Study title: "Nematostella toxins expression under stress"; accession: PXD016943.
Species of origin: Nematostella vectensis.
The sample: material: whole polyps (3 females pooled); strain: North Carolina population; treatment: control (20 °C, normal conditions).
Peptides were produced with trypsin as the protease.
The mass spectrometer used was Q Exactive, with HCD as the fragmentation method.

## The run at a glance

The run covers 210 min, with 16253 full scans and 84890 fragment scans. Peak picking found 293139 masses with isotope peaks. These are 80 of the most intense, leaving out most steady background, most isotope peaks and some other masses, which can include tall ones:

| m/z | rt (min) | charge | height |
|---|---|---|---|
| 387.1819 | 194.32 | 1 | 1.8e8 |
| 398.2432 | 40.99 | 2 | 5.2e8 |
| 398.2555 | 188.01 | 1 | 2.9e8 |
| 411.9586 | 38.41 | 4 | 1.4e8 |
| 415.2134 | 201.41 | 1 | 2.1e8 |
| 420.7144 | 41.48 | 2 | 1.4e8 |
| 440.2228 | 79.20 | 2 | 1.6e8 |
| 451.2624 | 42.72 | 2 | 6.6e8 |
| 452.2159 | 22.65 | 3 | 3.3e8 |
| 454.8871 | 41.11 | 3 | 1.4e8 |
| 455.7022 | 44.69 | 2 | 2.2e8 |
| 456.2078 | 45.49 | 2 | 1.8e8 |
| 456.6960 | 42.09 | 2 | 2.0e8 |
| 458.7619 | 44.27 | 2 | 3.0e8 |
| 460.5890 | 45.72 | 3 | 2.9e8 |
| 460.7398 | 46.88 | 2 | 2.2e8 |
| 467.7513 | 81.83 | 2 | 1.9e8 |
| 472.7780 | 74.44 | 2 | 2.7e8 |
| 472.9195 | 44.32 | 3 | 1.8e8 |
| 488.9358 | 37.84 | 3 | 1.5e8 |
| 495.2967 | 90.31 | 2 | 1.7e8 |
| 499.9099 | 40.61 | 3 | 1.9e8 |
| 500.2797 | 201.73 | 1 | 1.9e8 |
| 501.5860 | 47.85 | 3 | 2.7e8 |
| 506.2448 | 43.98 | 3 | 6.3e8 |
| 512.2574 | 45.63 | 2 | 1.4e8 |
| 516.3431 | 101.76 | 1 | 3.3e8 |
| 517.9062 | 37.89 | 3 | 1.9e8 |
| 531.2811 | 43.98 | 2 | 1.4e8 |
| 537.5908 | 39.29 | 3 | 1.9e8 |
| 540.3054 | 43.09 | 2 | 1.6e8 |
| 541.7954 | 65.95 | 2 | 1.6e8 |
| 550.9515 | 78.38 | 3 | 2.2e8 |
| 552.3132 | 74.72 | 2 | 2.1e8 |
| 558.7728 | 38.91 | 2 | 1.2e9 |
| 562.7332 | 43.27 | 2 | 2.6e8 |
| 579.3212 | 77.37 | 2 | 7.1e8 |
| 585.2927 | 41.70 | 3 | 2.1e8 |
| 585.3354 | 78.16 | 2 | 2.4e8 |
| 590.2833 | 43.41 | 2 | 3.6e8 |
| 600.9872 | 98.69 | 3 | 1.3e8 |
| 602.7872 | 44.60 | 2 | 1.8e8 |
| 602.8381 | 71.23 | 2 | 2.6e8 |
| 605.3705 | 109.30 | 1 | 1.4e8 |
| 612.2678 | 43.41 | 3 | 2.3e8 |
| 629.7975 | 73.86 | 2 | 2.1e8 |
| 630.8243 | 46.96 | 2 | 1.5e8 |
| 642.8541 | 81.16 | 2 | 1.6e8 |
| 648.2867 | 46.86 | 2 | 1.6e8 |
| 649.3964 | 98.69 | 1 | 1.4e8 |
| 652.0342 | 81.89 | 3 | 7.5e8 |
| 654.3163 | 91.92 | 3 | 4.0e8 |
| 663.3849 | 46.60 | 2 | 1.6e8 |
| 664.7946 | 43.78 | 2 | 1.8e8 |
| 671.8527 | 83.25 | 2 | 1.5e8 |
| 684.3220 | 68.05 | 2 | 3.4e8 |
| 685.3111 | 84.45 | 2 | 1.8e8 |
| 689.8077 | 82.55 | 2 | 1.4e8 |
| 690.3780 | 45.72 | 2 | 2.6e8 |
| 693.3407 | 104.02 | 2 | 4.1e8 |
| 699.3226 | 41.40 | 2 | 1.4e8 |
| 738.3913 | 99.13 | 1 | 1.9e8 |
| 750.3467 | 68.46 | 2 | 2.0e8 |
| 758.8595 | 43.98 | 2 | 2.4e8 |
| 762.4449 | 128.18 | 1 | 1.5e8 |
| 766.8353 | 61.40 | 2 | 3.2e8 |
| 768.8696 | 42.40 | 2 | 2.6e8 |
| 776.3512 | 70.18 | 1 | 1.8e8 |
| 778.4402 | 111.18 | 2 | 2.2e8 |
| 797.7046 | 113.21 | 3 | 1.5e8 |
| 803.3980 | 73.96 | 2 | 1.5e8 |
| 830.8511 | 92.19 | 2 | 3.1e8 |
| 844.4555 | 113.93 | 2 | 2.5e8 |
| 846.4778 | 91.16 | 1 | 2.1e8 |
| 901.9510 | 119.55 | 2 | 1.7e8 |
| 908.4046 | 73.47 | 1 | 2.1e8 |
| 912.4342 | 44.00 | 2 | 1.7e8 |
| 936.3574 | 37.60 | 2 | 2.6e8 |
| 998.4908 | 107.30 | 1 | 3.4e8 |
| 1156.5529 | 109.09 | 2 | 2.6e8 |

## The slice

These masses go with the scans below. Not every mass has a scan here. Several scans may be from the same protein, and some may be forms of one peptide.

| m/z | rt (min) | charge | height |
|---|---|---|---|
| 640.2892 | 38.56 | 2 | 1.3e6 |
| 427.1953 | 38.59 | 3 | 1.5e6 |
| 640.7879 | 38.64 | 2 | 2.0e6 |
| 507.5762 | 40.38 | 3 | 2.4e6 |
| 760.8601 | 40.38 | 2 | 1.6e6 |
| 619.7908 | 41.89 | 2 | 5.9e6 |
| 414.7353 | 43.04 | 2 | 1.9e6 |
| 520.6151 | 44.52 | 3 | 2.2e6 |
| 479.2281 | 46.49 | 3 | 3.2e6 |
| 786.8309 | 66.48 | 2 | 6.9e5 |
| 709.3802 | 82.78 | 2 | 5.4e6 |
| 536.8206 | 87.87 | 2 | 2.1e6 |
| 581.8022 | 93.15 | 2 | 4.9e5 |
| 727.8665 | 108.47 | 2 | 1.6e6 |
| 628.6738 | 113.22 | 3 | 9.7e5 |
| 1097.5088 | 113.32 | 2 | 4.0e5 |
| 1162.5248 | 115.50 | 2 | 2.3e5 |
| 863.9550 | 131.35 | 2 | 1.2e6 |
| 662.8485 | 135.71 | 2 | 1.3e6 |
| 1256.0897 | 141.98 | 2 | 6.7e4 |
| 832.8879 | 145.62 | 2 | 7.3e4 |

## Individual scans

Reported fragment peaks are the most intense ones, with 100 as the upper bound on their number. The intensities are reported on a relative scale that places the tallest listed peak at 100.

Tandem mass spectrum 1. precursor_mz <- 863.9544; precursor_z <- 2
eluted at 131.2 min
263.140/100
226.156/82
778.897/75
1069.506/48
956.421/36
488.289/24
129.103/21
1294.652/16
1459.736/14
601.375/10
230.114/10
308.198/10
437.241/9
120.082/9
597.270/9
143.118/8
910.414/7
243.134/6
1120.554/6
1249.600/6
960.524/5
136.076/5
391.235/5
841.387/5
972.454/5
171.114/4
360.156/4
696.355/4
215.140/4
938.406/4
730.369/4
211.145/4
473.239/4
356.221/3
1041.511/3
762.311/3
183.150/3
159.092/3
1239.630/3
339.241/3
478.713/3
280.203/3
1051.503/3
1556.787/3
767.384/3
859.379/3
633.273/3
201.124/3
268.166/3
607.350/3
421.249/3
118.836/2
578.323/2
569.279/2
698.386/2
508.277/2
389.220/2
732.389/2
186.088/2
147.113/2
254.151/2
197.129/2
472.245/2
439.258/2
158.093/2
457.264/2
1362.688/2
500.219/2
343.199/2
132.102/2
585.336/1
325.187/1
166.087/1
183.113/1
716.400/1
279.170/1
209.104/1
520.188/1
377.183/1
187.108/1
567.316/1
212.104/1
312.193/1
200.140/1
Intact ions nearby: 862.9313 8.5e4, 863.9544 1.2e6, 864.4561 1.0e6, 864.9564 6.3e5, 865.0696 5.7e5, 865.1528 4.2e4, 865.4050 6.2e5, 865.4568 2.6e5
Best candidate: GLPPIEC[Carbamidomethyl]PFDIPKPF
Match confidence: confident
From: Hemerythrin-like protein (v1g220584, A7T0T1)
Interpreted peaks: immonium F (120.08) | a2 (143.12) | y1 (166.09) | b2 (171.11) | internal-LP-CO (183.15) | internal-LP (211.15) | internal-IE-CO (215.14) | internal-PK (226.16) | internal-IE (243.13) | y2 (263.14) | b3 (268.17) | internal-LPP (308.20) | internal-IPK (339.24) | internal-PFD (360.16) | y3 (391.24) | internal-PPIE (437.24) | internal-PFDI (473.24) | y4 (488.29) | internal-PIEC[Carbamidomethyl] (500.22) | internal-C[Carbamidomethyl]PFD (520.19) | internal-PPIEC[Carbamidomethyl] (597.27) | y5 (601.38) | b6 (607.35) | y6-H2O (698.39) | y6 (716.40) | y12²⁺ (730.37) | b7 (767.38) | y13²⁺ (778.90) | y8 (960.52) | y9 (1120.55) | y10 (1249.60) | y11 (1362.69) | y12 (1459.74) | y13 (1556.79)

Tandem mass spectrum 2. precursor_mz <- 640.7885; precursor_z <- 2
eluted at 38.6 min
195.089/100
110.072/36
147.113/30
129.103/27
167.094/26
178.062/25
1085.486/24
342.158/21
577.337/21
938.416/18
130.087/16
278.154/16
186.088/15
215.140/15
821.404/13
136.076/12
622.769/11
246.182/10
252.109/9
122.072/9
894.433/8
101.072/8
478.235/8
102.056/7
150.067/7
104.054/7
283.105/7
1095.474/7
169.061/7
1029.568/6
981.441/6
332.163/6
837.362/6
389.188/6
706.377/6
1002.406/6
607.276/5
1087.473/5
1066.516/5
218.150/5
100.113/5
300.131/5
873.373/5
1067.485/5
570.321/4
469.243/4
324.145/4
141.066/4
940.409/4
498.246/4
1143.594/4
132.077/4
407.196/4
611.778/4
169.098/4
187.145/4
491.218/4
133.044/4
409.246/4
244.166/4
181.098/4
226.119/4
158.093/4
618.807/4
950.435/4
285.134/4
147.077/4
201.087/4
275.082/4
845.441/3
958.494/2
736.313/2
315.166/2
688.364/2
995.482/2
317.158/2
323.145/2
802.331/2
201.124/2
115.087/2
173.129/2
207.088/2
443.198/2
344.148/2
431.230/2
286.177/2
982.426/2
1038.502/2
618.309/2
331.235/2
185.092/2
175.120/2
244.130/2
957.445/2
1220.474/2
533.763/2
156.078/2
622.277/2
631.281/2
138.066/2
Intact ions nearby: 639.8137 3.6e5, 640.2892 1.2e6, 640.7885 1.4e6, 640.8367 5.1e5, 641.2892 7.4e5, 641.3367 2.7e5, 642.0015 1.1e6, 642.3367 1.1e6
Best candidate: GHFTTEEAEMK via the M+1 peak
Match confidence: confident
From: Hemerythrin-like protein (v1g220584, A7T0T1)
Interpreted peaks: immonium E (102.06) | immonium M (104.05) | immonium H (110.07) | y1-H2O (129.10) | y1-NH3 (130.09) | y1 (147.11) | a2 (167.09) | b2 (195.09) | internal-EA (201.09) | y2 (278.15) | internal-HF (285.13) | b3-H2O (324.15) | b3 (342.16) | y3-H2O (389.19) | y3 (407.20) | b4 (443.20) | y4 (478.24) | y5 (607.28) | y10²⁺ (611.78) | parent-H2O²⁺ (631.28) | y6 (736.31) | b7 (802.33) | y7 (837.36) | b8 (873.37) | y8 (938.42) | b9 (1002.41) | y9-H2O (1067.49) | y9 (1085.49)

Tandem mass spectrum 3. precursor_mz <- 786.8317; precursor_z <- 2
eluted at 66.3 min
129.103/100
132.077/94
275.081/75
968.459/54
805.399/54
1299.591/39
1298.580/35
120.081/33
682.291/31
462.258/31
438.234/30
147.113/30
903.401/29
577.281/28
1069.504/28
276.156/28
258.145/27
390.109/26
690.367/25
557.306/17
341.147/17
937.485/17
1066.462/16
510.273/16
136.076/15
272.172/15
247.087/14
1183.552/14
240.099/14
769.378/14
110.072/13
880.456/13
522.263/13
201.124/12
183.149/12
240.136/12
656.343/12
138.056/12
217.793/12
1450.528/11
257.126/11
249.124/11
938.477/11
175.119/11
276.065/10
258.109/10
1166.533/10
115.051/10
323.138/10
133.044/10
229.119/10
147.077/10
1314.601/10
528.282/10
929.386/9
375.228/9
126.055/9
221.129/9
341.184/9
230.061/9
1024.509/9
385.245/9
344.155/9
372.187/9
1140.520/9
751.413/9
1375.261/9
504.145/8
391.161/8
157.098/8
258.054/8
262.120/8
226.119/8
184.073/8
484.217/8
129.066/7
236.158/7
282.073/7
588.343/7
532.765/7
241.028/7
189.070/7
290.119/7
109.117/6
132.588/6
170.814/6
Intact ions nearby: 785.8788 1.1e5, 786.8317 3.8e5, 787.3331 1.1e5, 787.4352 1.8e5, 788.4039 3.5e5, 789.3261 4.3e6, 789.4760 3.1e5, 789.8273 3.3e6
Best candidate: NC[Carbamidomethyl]DNTYDLDSVEK
Match confidence: confident
From: Uncharacterized protein (NEMVEDRAFT_v1g222210, A7T4H0)
Interpreted peaks: y1-H2O (129.10) | immonium C(cam) (133.04) | immonium Y (136.08) | y1 (147.11) | a2 (247.09) | b2-NH3 (258.05) | y2-H2O (258.15) | b2 (275.08) | y2 (276.16) | y3 (375.23) | b3 (390.11) | y4 (462.26) | y5 (577.28) | y6 (690.37) | y7 (805.40) | y8 (968.46) | y9 (1069.50) | y10-NH3 (1166.53) | y10 (1183.55) | y11 (1298.58) | y11+i (1299.59)

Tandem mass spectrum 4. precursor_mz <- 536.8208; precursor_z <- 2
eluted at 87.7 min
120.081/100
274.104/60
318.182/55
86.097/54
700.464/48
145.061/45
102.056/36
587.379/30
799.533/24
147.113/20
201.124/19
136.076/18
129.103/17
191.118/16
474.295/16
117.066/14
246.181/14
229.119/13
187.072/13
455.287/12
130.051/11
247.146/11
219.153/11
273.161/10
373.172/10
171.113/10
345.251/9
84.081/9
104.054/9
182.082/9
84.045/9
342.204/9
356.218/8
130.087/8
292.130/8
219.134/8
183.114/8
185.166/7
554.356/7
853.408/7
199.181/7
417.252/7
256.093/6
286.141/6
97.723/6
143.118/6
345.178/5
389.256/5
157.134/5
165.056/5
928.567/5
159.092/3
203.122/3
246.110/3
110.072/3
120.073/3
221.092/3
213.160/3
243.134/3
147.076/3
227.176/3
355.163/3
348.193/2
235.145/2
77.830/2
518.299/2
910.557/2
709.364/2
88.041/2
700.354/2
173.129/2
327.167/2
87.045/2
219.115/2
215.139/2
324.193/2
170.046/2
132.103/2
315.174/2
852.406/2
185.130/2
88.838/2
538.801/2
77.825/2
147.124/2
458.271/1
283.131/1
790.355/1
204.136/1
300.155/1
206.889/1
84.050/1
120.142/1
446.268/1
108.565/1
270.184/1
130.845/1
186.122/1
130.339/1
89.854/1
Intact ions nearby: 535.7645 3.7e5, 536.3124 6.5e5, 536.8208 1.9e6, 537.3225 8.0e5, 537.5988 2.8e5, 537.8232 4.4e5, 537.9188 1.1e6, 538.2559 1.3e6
Best candidate: SLTSPLEVVK
Match confidence: likely
From: Mitochondrial carrier protein (NEMVEDRAFT_v1g171944, A7SLQ3), if the peptide is right
Interpreted peaks: immonium E-H2O (84.05) | immonium K-NH3 (84.08) | immonium L/I (86.10) | immonium E (102.06) | y1-H2O (129.10) | y1-NH3 (130.09) | y1 (147.11) | a2 (173.13) | b2-H2O (183.11) | b2 (201.12) | y2 (246.18) | y3 (345.25) | y4 (474.30) | y5 (587.38)

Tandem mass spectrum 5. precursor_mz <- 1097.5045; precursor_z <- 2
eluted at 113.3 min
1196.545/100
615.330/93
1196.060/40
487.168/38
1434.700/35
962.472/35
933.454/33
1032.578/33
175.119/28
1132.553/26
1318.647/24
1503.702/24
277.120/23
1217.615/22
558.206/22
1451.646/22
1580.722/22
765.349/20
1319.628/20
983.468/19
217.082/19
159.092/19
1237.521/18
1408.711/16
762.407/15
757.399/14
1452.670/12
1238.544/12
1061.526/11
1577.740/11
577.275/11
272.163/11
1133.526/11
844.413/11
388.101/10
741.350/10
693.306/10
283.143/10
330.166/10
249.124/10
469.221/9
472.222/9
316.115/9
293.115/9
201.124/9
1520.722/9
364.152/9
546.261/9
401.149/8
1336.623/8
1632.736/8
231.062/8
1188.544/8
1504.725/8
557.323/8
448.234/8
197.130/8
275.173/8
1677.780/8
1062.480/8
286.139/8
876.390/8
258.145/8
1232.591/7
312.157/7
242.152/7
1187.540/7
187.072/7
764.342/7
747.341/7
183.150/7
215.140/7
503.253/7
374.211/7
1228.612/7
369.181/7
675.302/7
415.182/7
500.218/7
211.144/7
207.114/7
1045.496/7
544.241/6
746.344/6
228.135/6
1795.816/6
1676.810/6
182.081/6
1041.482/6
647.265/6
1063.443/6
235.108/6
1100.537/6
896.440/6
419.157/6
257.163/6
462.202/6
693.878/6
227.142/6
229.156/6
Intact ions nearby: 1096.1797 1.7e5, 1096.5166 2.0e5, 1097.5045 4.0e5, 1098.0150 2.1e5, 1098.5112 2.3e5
Best candidate: VGEEFEGQWAQGNFPGWQK
Match confidence: probable
From: Splicing factor 3A subunit 3 (NEMVEDRAFT_v1g142815, A7T279)
Interpreted peaks: immonium W (159.09) | y2-H2O (257.16) | a3 (258.15) | y2 (275.17) | b3 (286.14) | internal-GEE (316.12) | b4 (415.18) | internal-FEGQ (462.20) | internal-PGWQ (469.22) | b5-H2O (544.24) | y5 (615.33) | y6 (762.41) | b8 (876.39) | y8 (933.45) | y9 (1061.53) | y10 (1132.55) | y11 (1318.65) | y13 (1503.70) | y14 (1632.74)

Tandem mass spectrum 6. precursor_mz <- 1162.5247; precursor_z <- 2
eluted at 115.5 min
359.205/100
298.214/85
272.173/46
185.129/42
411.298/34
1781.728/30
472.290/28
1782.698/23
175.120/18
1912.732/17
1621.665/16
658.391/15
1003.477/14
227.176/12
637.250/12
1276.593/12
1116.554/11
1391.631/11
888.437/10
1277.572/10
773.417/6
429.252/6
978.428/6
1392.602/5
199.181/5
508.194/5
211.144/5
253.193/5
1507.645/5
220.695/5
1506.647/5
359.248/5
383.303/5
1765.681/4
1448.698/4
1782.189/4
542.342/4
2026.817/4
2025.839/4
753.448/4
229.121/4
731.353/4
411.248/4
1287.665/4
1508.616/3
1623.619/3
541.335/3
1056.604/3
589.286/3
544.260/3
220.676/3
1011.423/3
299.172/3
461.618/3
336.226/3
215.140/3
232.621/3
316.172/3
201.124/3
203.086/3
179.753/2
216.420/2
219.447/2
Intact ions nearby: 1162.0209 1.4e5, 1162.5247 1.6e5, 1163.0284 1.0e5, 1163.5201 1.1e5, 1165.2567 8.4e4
Best candidate: AIILMC[Carbamidomethyl]DDDC[Carbamidomethyl]LDDDSVISPR via the M+1 peak
Match confidence: confident
From: Uncharacterized protein (NEMVEDRAFT_v1g222210, A7T4H0)
Interpreted peaks: y1 (175.12) | b2 (185.13) | internal-II-CO (199.18) | internal-IS (201.12) | internal-II (227.18) | internal-LD (229.12) | y2 (272.17) | b3 (298.21) | y3 (359.21) | a4 (383.30) | b4 (411.30) | y4 (472.29) | b5 (542.34) | y6 (658.39) | y7 (773.42) | y8 (888.44) | y9 (1003.48) | y10 (1116.55) | y11 (1276.59) | y12 (1391.63) | y13 (1506.65) | y13+i (1507.65) | y14 (1621.67) | y15 (1781.73) | y16 (1912.73) | y17 (2025.84)

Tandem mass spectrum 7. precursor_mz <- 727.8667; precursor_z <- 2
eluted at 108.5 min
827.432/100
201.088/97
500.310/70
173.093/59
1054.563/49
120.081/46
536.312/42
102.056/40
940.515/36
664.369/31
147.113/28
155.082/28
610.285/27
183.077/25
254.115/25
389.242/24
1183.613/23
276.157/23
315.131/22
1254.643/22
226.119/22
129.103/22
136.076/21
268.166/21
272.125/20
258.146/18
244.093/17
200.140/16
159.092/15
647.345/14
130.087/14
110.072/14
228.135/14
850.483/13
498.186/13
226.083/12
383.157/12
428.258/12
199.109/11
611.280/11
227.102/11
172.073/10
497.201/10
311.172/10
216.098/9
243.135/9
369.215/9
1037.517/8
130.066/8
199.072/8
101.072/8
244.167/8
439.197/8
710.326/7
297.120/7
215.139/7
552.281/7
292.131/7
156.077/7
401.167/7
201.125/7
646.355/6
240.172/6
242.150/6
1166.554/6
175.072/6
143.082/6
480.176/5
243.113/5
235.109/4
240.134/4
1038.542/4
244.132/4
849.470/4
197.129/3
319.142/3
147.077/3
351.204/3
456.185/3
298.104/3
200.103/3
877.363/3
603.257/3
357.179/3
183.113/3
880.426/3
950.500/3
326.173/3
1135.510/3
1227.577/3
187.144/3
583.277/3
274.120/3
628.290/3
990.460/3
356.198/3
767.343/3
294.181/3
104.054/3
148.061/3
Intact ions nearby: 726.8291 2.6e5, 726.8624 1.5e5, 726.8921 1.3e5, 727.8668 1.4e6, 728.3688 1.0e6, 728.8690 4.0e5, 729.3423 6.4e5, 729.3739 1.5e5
Best candidate: EAAENLYQFLEK
Match confidence: confident
From: Uncharacterized protein (NEMVEDRAFT_v1g222210, A7T4H0)
Interpreted peaks: immonium Q (101.07) | a1 (102.06) | immonium F (120.08) | y1-H2O (129.10) | y1-NH3 (130.09) | immonium Y (136.08) | internal-AA (143.08) | y1 (147.11) | a2 (173.09) | b2-H2O (183.08) | internal-NL-CO (200.14) | b2 (201.09) | internal-LE-CO (215.14) | internal-EN-CO (216.10) | internal-EN-H2O (226.08) | internal-NL (228.14) | internal-LE (243.14) | internal-EN (244.09) | a3 (244.13) | b3-H2O (254.12) | y2-H2O (258.15) | b3 (272.13) | y2 (276.16) | internal-YQ (292.13) | internal-AEN-H2O (297.12) | internal-AEN (315.13) | internal-ENL (357.18) | b4-H2O (383.16) | y3 (389.24) | b4 (401.17) | internal-YQF (439.20) | b5-H2O (497.20) | b5-NH3 (498.19) | y4 (536.31) | internal-LYQF (552.28) | b6-H2O (610.29) | b6 (628.29) | y5-H2O (646.36) | y5-NH3 (647.35) | y5 (664.37) | y6 (827.43) | y7 (940.52) | y8 (1054.56) | y9 (1183.61) | y10 (1254.64)

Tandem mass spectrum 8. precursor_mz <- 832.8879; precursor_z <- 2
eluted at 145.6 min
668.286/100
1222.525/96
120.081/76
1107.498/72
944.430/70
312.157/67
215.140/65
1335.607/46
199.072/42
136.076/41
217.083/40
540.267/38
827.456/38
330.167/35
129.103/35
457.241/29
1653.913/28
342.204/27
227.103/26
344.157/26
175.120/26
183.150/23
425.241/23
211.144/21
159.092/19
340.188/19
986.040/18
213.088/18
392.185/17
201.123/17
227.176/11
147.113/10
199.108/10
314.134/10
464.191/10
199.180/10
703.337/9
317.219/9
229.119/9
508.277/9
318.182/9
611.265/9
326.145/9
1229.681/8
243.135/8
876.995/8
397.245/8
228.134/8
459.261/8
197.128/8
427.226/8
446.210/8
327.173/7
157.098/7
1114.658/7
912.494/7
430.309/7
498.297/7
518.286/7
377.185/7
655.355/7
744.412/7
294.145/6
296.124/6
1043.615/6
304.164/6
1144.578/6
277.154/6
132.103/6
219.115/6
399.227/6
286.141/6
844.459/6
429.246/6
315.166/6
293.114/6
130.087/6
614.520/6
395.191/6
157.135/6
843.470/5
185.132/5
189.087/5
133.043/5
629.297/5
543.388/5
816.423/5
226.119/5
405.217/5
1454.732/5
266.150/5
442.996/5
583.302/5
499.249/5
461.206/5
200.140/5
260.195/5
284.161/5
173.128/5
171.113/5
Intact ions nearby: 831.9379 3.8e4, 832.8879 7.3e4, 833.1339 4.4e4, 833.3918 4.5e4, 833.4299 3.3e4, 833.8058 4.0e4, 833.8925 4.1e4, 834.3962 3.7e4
Best candidate: ESLLDYLYGFC[Carbamidomethyl]ER
Match confidence: confident
From: Splicing factor 3A subunit 3 (NEMVEDRAFT_v1g142815, A7T279)
Interpreted peaks: immonium F (120.08) | immonium C(cam) (133.04) | immonium Y (136.08) | internal-SL-CO (173.13) | y1 (175.12) | a2 (189.09) | b2-H2O (199.07) | internal-LL-CO (199.18) | internal-SL (201.12) | b2 (217.08) | internal-LL (227.18) | internal-LD (229.12) | internal-YL (277.15) | y2 (304.16) | b3-H2O (312.16) | b3 (330.17) | internal-LLD (342.20) | internal-LDY (392.19) | b4-H2O (425.24) | y3 (464.19) | b5-H2O (540.27) | y4 (611.27) | y5 (668.29) | b6-H2O (703.34) | b7-H2O (816.42) | y7 (944.43) | y8 (1107.50) | y9 (1222.53) | y10 (1335.61)

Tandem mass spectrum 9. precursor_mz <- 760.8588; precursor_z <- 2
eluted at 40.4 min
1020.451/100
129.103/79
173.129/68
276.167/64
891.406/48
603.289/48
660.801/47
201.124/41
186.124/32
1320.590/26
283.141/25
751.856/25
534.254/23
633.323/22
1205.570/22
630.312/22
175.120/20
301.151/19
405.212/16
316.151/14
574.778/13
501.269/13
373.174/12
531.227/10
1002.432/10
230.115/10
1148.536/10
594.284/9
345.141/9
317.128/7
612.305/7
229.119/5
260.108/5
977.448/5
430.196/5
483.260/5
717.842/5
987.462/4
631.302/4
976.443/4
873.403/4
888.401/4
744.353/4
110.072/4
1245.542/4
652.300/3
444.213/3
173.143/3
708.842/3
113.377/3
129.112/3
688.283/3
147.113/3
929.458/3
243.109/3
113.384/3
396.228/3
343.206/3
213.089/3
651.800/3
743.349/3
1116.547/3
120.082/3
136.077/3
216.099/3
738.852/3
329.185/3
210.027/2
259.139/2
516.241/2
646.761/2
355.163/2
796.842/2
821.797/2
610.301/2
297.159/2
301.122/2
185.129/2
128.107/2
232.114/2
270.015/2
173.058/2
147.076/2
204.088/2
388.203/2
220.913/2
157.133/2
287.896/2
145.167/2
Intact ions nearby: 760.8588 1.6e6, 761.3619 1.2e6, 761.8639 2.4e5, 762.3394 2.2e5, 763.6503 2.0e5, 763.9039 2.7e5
Best candidate: SLDGKEEEVEETR
Match confidence: probable
From: Uncharacterized protein (NEMVEDRAFT_v1g222210, A7T4H0)
Interpreted peaks: immonium R (129.11) | internal-DG (173.06) | a2 (173.13) | y1 (175.12) | internal-GK (186.12) | b2 (201.12) | internal-LD (229.12) | y2-NH3 (259.14) | y2 (276.17) | internal-DGK (301.15) | b3 (316.15) | b4-H2O (355.16) | b4 (373.17) | y3 (405.21) | internal-DGKE (430.20) | internal-GKEE (444.21) | b5-H2O (483.26) | b5 (501.27) | y4-H2O (516.24) | y4 (534.25) | y9²⁺ (574.78) | y10-H2O²⁺ (594.28) | y10²⁺ (603.29) | b6-H2O (612.31) | b6 (630.31) | y5 (633.32) | y11-H2O²⁺ (651.80) | y11-H2O²⁺+i (652.30) | y11²⁺ (660.80) | y6-H2O (744.35) | parent-H2O²⁺ (751.86) | y7-H2O (873.40) | b8 (888.40) | y7 (891.41) | b9 (987.46) | y8-H2O (1002.43) | y8 (1020.45) | y9 (1148.54) | y10 (1205.57) | b11 (1245.54) | y11 (1320.59)

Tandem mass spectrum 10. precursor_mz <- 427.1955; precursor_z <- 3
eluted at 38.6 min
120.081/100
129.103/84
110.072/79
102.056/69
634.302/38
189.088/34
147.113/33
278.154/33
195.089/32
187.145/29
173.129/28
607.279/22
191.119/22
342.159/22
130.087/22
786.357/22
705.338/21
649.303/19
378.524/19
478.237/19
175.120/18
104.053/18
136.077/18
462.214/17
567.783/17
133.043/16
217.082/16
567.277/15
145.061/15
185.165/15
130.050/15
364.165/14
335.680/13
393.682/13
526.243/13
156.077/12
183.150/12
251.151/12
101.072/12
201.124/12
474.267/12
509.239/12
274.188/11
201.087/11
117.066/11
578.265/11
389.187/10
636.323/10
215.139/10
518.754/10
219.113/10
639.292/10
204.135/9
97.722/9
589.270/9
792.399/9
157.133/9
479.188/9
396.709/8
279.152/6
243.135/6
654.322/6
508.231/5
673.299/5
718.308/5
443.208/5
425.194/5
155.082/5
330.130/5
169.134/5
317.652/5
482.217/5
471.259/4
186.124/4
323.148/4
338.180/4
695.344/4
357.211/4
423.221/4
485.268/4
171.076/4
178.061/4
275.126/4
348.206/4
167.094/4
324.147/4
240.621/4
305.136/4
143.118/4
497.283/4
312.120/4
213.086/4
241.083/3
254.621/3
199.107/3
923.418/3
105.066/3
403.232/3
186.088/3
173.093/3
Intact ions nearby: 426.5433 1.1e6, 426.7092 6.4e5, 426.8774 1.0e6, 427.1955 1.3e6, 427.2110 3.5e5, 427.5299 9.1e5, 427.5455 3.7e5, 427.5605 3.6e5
Best candidate: GHFTTEEAEMK
Match confidence: confident
From: Hemerythrin-like protein (v1g220584, A7T0T1)
Interpreted peaks: immonium E (102.06) | immonium M (104.05) | immonium H (110.07) | immonium F (120.08) | y1-H2O (129.10) | y1-NH3 (130.09) | y1 (147.11) | a2 (167.09) | b2 (195.09) | y2 (278.15) | internal-EEA-H2O (312.12) | b3-H2O (324.15) | internal-EEA (330.13) | b3 (342.16) | y3-H2O (389.19) | b4-H2O (425.19) | b4 (443.21) | y4 (478.24) | b5-H2O (526.24) | y5-H2O (589.27) | y5 (607.28) | b6 (673.30) | y6-H2O (718.31)

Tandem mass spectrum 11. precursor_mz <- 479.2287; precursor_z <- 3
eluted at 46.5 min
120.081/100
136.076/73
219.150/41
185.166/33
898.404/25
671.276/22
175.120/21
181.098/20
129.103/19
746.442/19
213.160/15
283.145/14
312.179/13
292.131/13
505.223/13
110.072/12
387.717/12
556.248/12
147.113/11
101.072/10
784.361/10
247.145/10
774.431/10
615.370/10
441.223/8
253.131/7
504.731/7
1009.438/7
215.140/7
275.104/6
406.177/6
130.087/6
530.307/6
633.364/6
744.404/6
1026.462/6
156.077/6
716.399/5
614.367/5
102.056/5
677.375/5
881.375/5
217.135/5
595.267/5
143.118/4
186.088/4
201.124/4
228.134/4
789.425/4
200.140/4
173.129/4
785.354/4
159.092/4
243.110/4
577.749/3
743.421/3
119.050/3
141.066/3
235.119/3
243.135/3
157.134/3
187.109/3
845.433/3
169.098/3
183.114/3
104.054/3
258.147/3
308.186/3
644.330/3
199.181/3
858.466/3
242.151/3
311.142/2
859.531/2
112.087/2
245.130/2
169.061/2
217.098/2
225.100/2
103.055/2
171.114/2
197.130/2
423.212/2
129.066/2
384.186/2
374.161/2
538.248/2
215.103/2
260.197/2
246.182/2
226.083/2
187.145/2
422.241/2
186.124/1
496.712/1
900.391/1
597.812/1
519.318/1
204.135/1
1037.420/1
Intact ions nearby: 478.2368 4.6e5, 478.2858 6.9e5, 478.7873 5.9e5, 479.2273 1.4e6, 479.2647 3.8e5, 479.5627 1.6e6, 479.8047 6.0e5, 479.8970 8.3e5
Best candidate: VFYQNLDDEHR
Match confidence: confident
From: Hemerythrin-like protein (v1g220584, A7T0T1)
Interpreted peaks: immonium Q (101.07) | immonium E (102.06) | immonium H (110.07) | immonium R-NH3 (112.09) | immonium F (120.08) | immonium Y (136.08) | y1 (175.12) | internal-NL-CO (200.14) | a2 (219.15) | internal-NL (228.13) | internal-QN (243.11) | b2 (247.15) | internal-FY-CO (283.15) | internal-YQ (292.13) | internal-FY (311.14) | y2 (312.18) | y3-H2O (423.21) | y3 (441.22) | y8-H2O²⁺ (504.73) | y8-NH3²⁺ (505.22) | y4 (556.25) | y9²⁺ (595.27) | y5 (671.28) | y6 (784.36) | y7-NH3 (881.38) | y7 (898.40) | y8-NH3 (1009.44) | y8 (1026.46)

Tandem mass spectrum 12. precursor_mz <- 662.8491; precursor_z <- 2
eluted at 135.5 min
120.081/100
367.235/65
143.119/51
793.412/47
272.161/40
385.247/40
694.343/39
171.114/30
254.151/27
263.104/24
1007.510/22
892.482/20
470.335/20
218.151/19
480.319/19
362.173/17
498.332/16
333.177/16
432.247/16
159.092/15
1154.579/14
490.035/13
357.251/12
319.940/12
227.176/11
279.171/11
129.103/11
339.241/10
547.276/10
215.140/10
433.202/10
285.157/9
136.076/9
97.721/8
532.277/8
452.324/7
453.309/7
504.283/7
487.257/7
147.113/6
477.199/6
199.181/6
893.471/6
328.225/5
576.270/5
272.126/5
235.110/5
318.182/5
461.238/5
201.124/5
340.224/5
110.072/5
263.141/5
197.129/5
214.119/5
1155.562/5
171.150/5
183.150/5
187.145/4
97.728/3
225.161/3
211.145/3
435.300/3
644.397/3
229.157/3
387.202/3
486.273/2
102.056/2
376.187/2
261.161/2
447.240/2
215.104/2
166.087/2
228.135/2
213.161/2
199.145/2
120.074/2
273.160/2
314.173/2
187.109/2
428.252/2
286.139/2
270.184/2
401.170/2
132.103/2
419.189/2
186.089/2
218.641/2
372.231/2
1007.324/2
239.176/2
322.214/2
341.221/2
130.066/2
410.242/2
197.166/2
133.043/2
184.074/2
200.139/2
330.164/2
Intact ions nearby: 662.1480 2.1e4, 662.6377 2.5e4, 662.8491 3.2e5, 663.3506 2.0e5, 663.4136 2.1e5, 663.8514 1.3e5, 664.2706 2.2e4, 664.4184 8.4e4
Best candidate: GLFDVVFDVDAK
Match confidence: confident
From: Hemerythrin-like protein (v1g220584, A7T0T1)
Interpreted peaks: immonium F (120.08) | y1-H2O (129.10) | a2 (143.12) | y1 (147.11) | b2 (171.11) | internal-VV-CO (171.15) | internal-DV-CO (187.11) | internal-VV (199.15) | y2-H2O (200.14) | y2-NH3 (201.12) | internal-DV (215.10) | y2 (218.15) | internal-FD-CO (235.11) | internal-LF (261.16) | internal-FD (263.10) | internal-VDA (286.14) | internal-DVV (314.17) | b3 (318.18) | y3 (333.18) | internal-FDV (362.17) | internal-LFD (376.19) | internal-DVDA (401.17) | y4 (432.25) | internal-FDVV (461.24) | internal-FDVD (477.20) | a5 (504.28) | b5 (532.28) | y5 (547.28) | y6 (694.34) | y7 (793.41) | y8 (892.48) | y9 (1007.51) | y10 (1154.58)

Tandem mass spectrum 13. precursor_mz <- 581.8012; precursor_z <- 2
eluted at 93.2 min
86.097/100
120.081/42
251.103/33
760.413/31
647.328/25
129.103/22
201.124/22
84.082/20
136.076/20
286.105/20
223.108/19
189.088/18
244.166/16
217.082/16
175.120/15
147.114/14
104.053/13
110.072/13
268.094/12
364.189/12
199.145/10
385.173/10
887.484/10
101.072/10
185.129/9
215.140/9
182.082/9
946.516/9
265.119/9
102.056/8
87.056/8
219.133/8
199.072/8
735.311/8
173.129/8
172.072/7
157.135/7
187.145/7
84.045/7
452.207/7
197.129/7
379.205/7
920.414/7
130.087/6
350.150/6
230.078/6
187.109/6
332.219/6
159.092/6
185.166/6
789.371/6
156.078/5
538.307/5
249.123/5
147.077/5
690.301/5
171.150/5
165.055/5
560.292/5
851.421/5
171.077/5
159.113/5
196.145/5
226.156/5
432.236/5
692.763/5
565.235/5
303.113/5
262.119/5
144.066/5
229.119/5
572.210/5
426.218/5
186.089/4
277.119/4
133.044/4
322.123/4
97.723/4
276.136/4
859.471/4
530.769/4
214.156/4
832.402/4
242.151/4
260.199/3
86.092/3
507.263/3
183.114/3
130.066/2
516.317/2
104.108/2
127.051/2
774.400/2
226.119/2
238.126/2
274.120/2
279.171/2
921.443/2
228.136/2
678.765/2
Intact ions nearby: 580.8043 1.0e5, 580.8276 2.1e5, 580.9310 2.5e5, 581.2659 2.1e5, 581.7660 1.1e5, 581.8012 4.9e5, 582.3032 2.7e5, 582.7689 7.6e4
Best candidate: DTSVLSQWAR
Match confidence: confident
From: Uncharacterized protein (NEMVEDRAFT_v1g222210, A7T4H0)
Interpreted peaks: immonium Q-NH3 (84.05) | immonium L/I (86.10) | immonium Q (101.07) | immonium W (159.09) | y1 (175.12) | a2 (189.09) | b2-H2O (199.07) | b2 (217.08) | b3-H2O (286.11) | b4-H2O (385.17) | y3 (432.24) | y4 (560.29) | y5 (647.33) | y6 (760.41) | y8 (946.52)

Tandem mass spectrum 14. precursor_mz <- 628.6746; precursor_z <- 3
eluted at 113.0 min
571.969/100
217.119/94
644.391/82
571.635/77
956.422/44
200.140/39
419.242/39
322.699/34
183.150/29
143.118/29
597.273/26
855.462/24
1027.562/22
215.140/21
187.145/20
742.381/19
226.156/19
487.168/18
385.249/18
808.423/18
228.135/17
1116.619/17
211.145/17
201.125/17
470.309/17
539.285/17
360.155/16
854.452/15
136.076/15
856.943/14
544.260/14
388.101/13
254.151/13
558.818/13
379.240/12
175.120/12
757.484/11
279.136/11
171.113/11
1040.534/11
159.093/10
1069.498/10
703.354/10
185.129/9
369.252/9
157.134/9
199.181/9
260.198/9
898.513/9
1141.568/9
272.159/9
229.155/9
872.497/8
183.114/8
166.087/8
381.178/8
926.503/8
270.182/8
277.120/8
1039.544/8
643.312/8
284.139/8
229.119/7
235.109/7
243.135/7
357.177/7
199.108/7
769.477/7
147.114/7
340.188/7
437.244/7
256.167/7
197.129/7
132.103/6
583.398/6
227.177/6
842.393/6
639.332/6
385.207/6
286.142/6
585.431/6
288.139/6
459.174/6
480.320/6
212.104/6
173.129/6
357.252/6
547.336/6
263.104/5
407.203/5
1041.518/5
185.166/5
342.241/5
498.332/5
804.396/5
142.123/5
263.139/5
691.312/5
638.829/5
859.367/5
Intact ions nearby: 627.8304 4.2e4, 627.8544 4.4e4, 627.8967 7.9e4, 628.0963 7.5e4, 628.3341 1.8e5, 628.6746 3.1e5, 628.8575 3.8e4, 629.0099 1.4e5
Best candidate: GLPPIEC[Carbamidomethyl]PFDIPKPFR via the M+1 peak
Match confidence: confident
From: Hemerythrin-like protein (v1g220584, A7T0T1)
Interpreted peaks: a2 (143.12) | b2 (171.11) | y1 (175.12) | y5²⁺ (322.70) | internal-PIE (340.19) | internal-PFD (360.16) | y6²⁺ (379.24) | y3 (419.24) | internal-PPIE (437.24) | y13³⁺ (539.29) | y4 (547.34) | y9²⁺ (558.82) | y14³⁺ (571.64) | y14³⁺+i (571.97) | internal-PPIEC[Carbamidomethyl] (597.27) | y10²⁺ (638.83) | y10²⁺+i (639.33) | y5 (644.39) | y11²⁺ (703.35) | y6 (757.48) | y13²⁺ (808.42) | y14²⁺ (856.94) | y7 (872.50) | y9 (1116.62)

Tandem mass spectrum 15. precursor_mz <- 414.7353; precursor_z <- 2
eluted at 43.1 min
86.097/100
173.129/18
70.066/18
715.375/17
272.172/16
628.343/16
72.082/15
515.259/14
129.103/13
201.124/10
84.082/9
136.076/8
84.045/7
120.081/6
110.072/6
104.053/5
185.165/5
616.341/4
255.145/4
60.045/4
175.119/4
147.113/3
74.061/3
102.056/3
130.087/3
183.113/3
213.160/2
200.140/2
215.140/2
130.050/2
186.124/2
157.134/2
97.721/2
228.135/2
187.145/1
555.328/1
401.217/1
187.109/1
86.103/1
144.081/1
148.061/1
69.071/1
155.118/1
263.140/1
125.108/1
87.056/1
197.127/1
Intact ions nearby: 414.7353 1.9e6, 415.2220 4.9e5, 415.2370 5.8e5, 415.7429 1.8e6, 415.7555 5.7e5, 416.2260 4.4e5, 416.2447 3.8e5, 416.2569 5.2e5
Best candidate: LSINEPR
Match confidence: confident
From: Uncharacterized protein (NEMVEDRAFT_v1g222210, A7T4H0)
Interpreted peaks: immonium S (60.05) | immonium P (70.07) | immonium E-H2O (84.05) | immonium L/I (86.10) | immonium N (87.06) | immonium E (102.06) | a2 (173.13) | y1 (175.12) | b2-H2O (183.11) | internal-IN-CO (200.14) | b2 (201.12) | internal-IN (228.14) | y2-NH3 (255.15) | y2 (272.17) | y3 (401.22) | y4 (515.26) | y5 (628.34) | y6 (715.38)

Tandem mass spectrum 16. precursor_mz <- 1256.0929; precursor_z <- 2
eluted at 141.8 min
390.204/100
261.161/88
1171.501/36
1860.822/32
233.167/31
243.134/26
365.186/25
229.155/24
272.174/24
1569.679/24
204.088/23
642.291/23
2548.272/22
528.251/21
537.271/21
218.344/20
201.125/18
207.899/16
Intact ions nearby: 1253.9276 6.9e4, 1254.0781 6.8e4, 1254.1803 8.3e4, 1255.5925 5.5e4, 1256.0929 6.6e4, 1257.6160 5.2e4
Best candidate: FLELFGSFGNNLGDDEINYSMK via the M+1 peak
Match confidence: probable
From: Hemerythrin-like protein (v1g220584, A7T0T1)
Interpreted peaks: a2 (233.17) | internal-LE (243.13) | b2 (261.16) | y3 (365.19) | b3 (390.20) | y4 (528.25) | y5 (642.29) | y10 (1171.50) | y14 (1569.68) | y17 (1860.82)

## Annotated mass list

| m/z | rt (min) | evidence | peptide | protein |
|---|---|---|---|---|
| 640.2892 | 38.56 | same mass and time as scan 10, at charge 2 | GHFTTEEAEMK | v1g220584 |
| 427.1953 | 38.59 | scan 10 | GHFTTEEAEMK | v1g220584 |
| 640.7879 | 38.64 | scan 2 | GHFTTEEAEMK via the M+1 peak | v1g220584 |
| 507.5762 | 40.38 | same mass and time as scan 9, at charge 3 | SLDGKEEEVEETR | Uncharacterized protein (A7T4H0) |
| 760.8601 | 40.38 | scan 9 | SLDGKEEEVEETR | Uncharacterized protein (A7T4H0) |
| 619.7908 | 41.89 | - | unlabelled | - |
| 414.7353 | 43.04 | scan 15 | LSINEPR | Uncharacterized protein (A7T4H0) |
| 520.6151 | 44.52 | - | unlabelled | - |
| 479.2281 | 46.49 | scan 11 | VFYQNLDDEHR | v1g220584 |
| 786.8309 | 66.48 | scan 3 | NC[Carbamidomethyl]DNTYDLDSVEK | Uncharacterized protein (A7T4H0) |
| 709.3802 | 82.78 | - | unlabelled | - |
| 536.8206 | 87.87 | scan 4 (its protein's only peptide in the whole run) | SLTSPLEVVK (uncertain) | Mitochondrial carrier protein (A7SLQ3), if the peptide is right (rests on one peptide) |
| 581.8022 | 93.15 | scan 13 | DTSVLSQWAR | Uncharacterized protein (A7T4H0) |
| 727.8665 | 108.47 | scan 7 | EAAENLYQFLEK | Uncharacterized protein (A7T4H0) |
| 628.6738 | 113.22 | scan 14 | GLPPIEC[Carbamidomethyl]PFDIPKPFR via the M+1 peak | v1g220584 |
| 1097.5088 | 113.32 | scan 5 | VGEEFEGQWAQGNFPGWQK | Splicing factor 3A subunit 3 (A7T279) |
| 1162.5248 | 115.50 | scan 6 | AIILMC[Carbamidomethyl]DDDC[Carbamidomethyl]LDDDSVISPR via the M+1 peak | Uncharacterized protein (A7T4H0) |
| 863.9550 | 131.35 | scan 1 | GLPPIEC[Carbamidomethyl]PFDIPKPF | v1g220584 |
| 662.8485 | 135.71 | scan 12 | GLFDVVFDVDAK | v1g220584 |
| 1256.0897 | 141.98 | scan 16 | FLELFGSFGNNLGDDEINYSMK via the M+1 peak | v1g220584 |
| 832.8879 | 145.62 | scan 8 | ESLLDYLYGFC[Carbamidomethyl]ER | Splicing factor 3A subunit 3 (A7T279) |

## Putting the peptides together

- Scans 1, 2, 10, 11, 12, 14 and 16: 6 peptides of Hemerythrin-like protein (v1g220584, A7T0T1). These scans cover residues 2-17, 45-67, 83-93 and 116-137 of its 156 residues.
- Scans 3, 6, 7, 9, 13 and 15: 6 peptides of Uncharacterized protein (NEMVEDRAFT_v1g222210, A7T4H0). These scans cover residues 17-29, 76-82, 102-121, 299-308, 450-461 and 508-520 of its 846 residues.
- Scans 5 and 8: 2 peptides of Splicing factor 3A subunit 3 (NEMVEDRAFT_v1g142815, A7T279). These scans cover residues 187-199 and 213-231 of its 365 residues.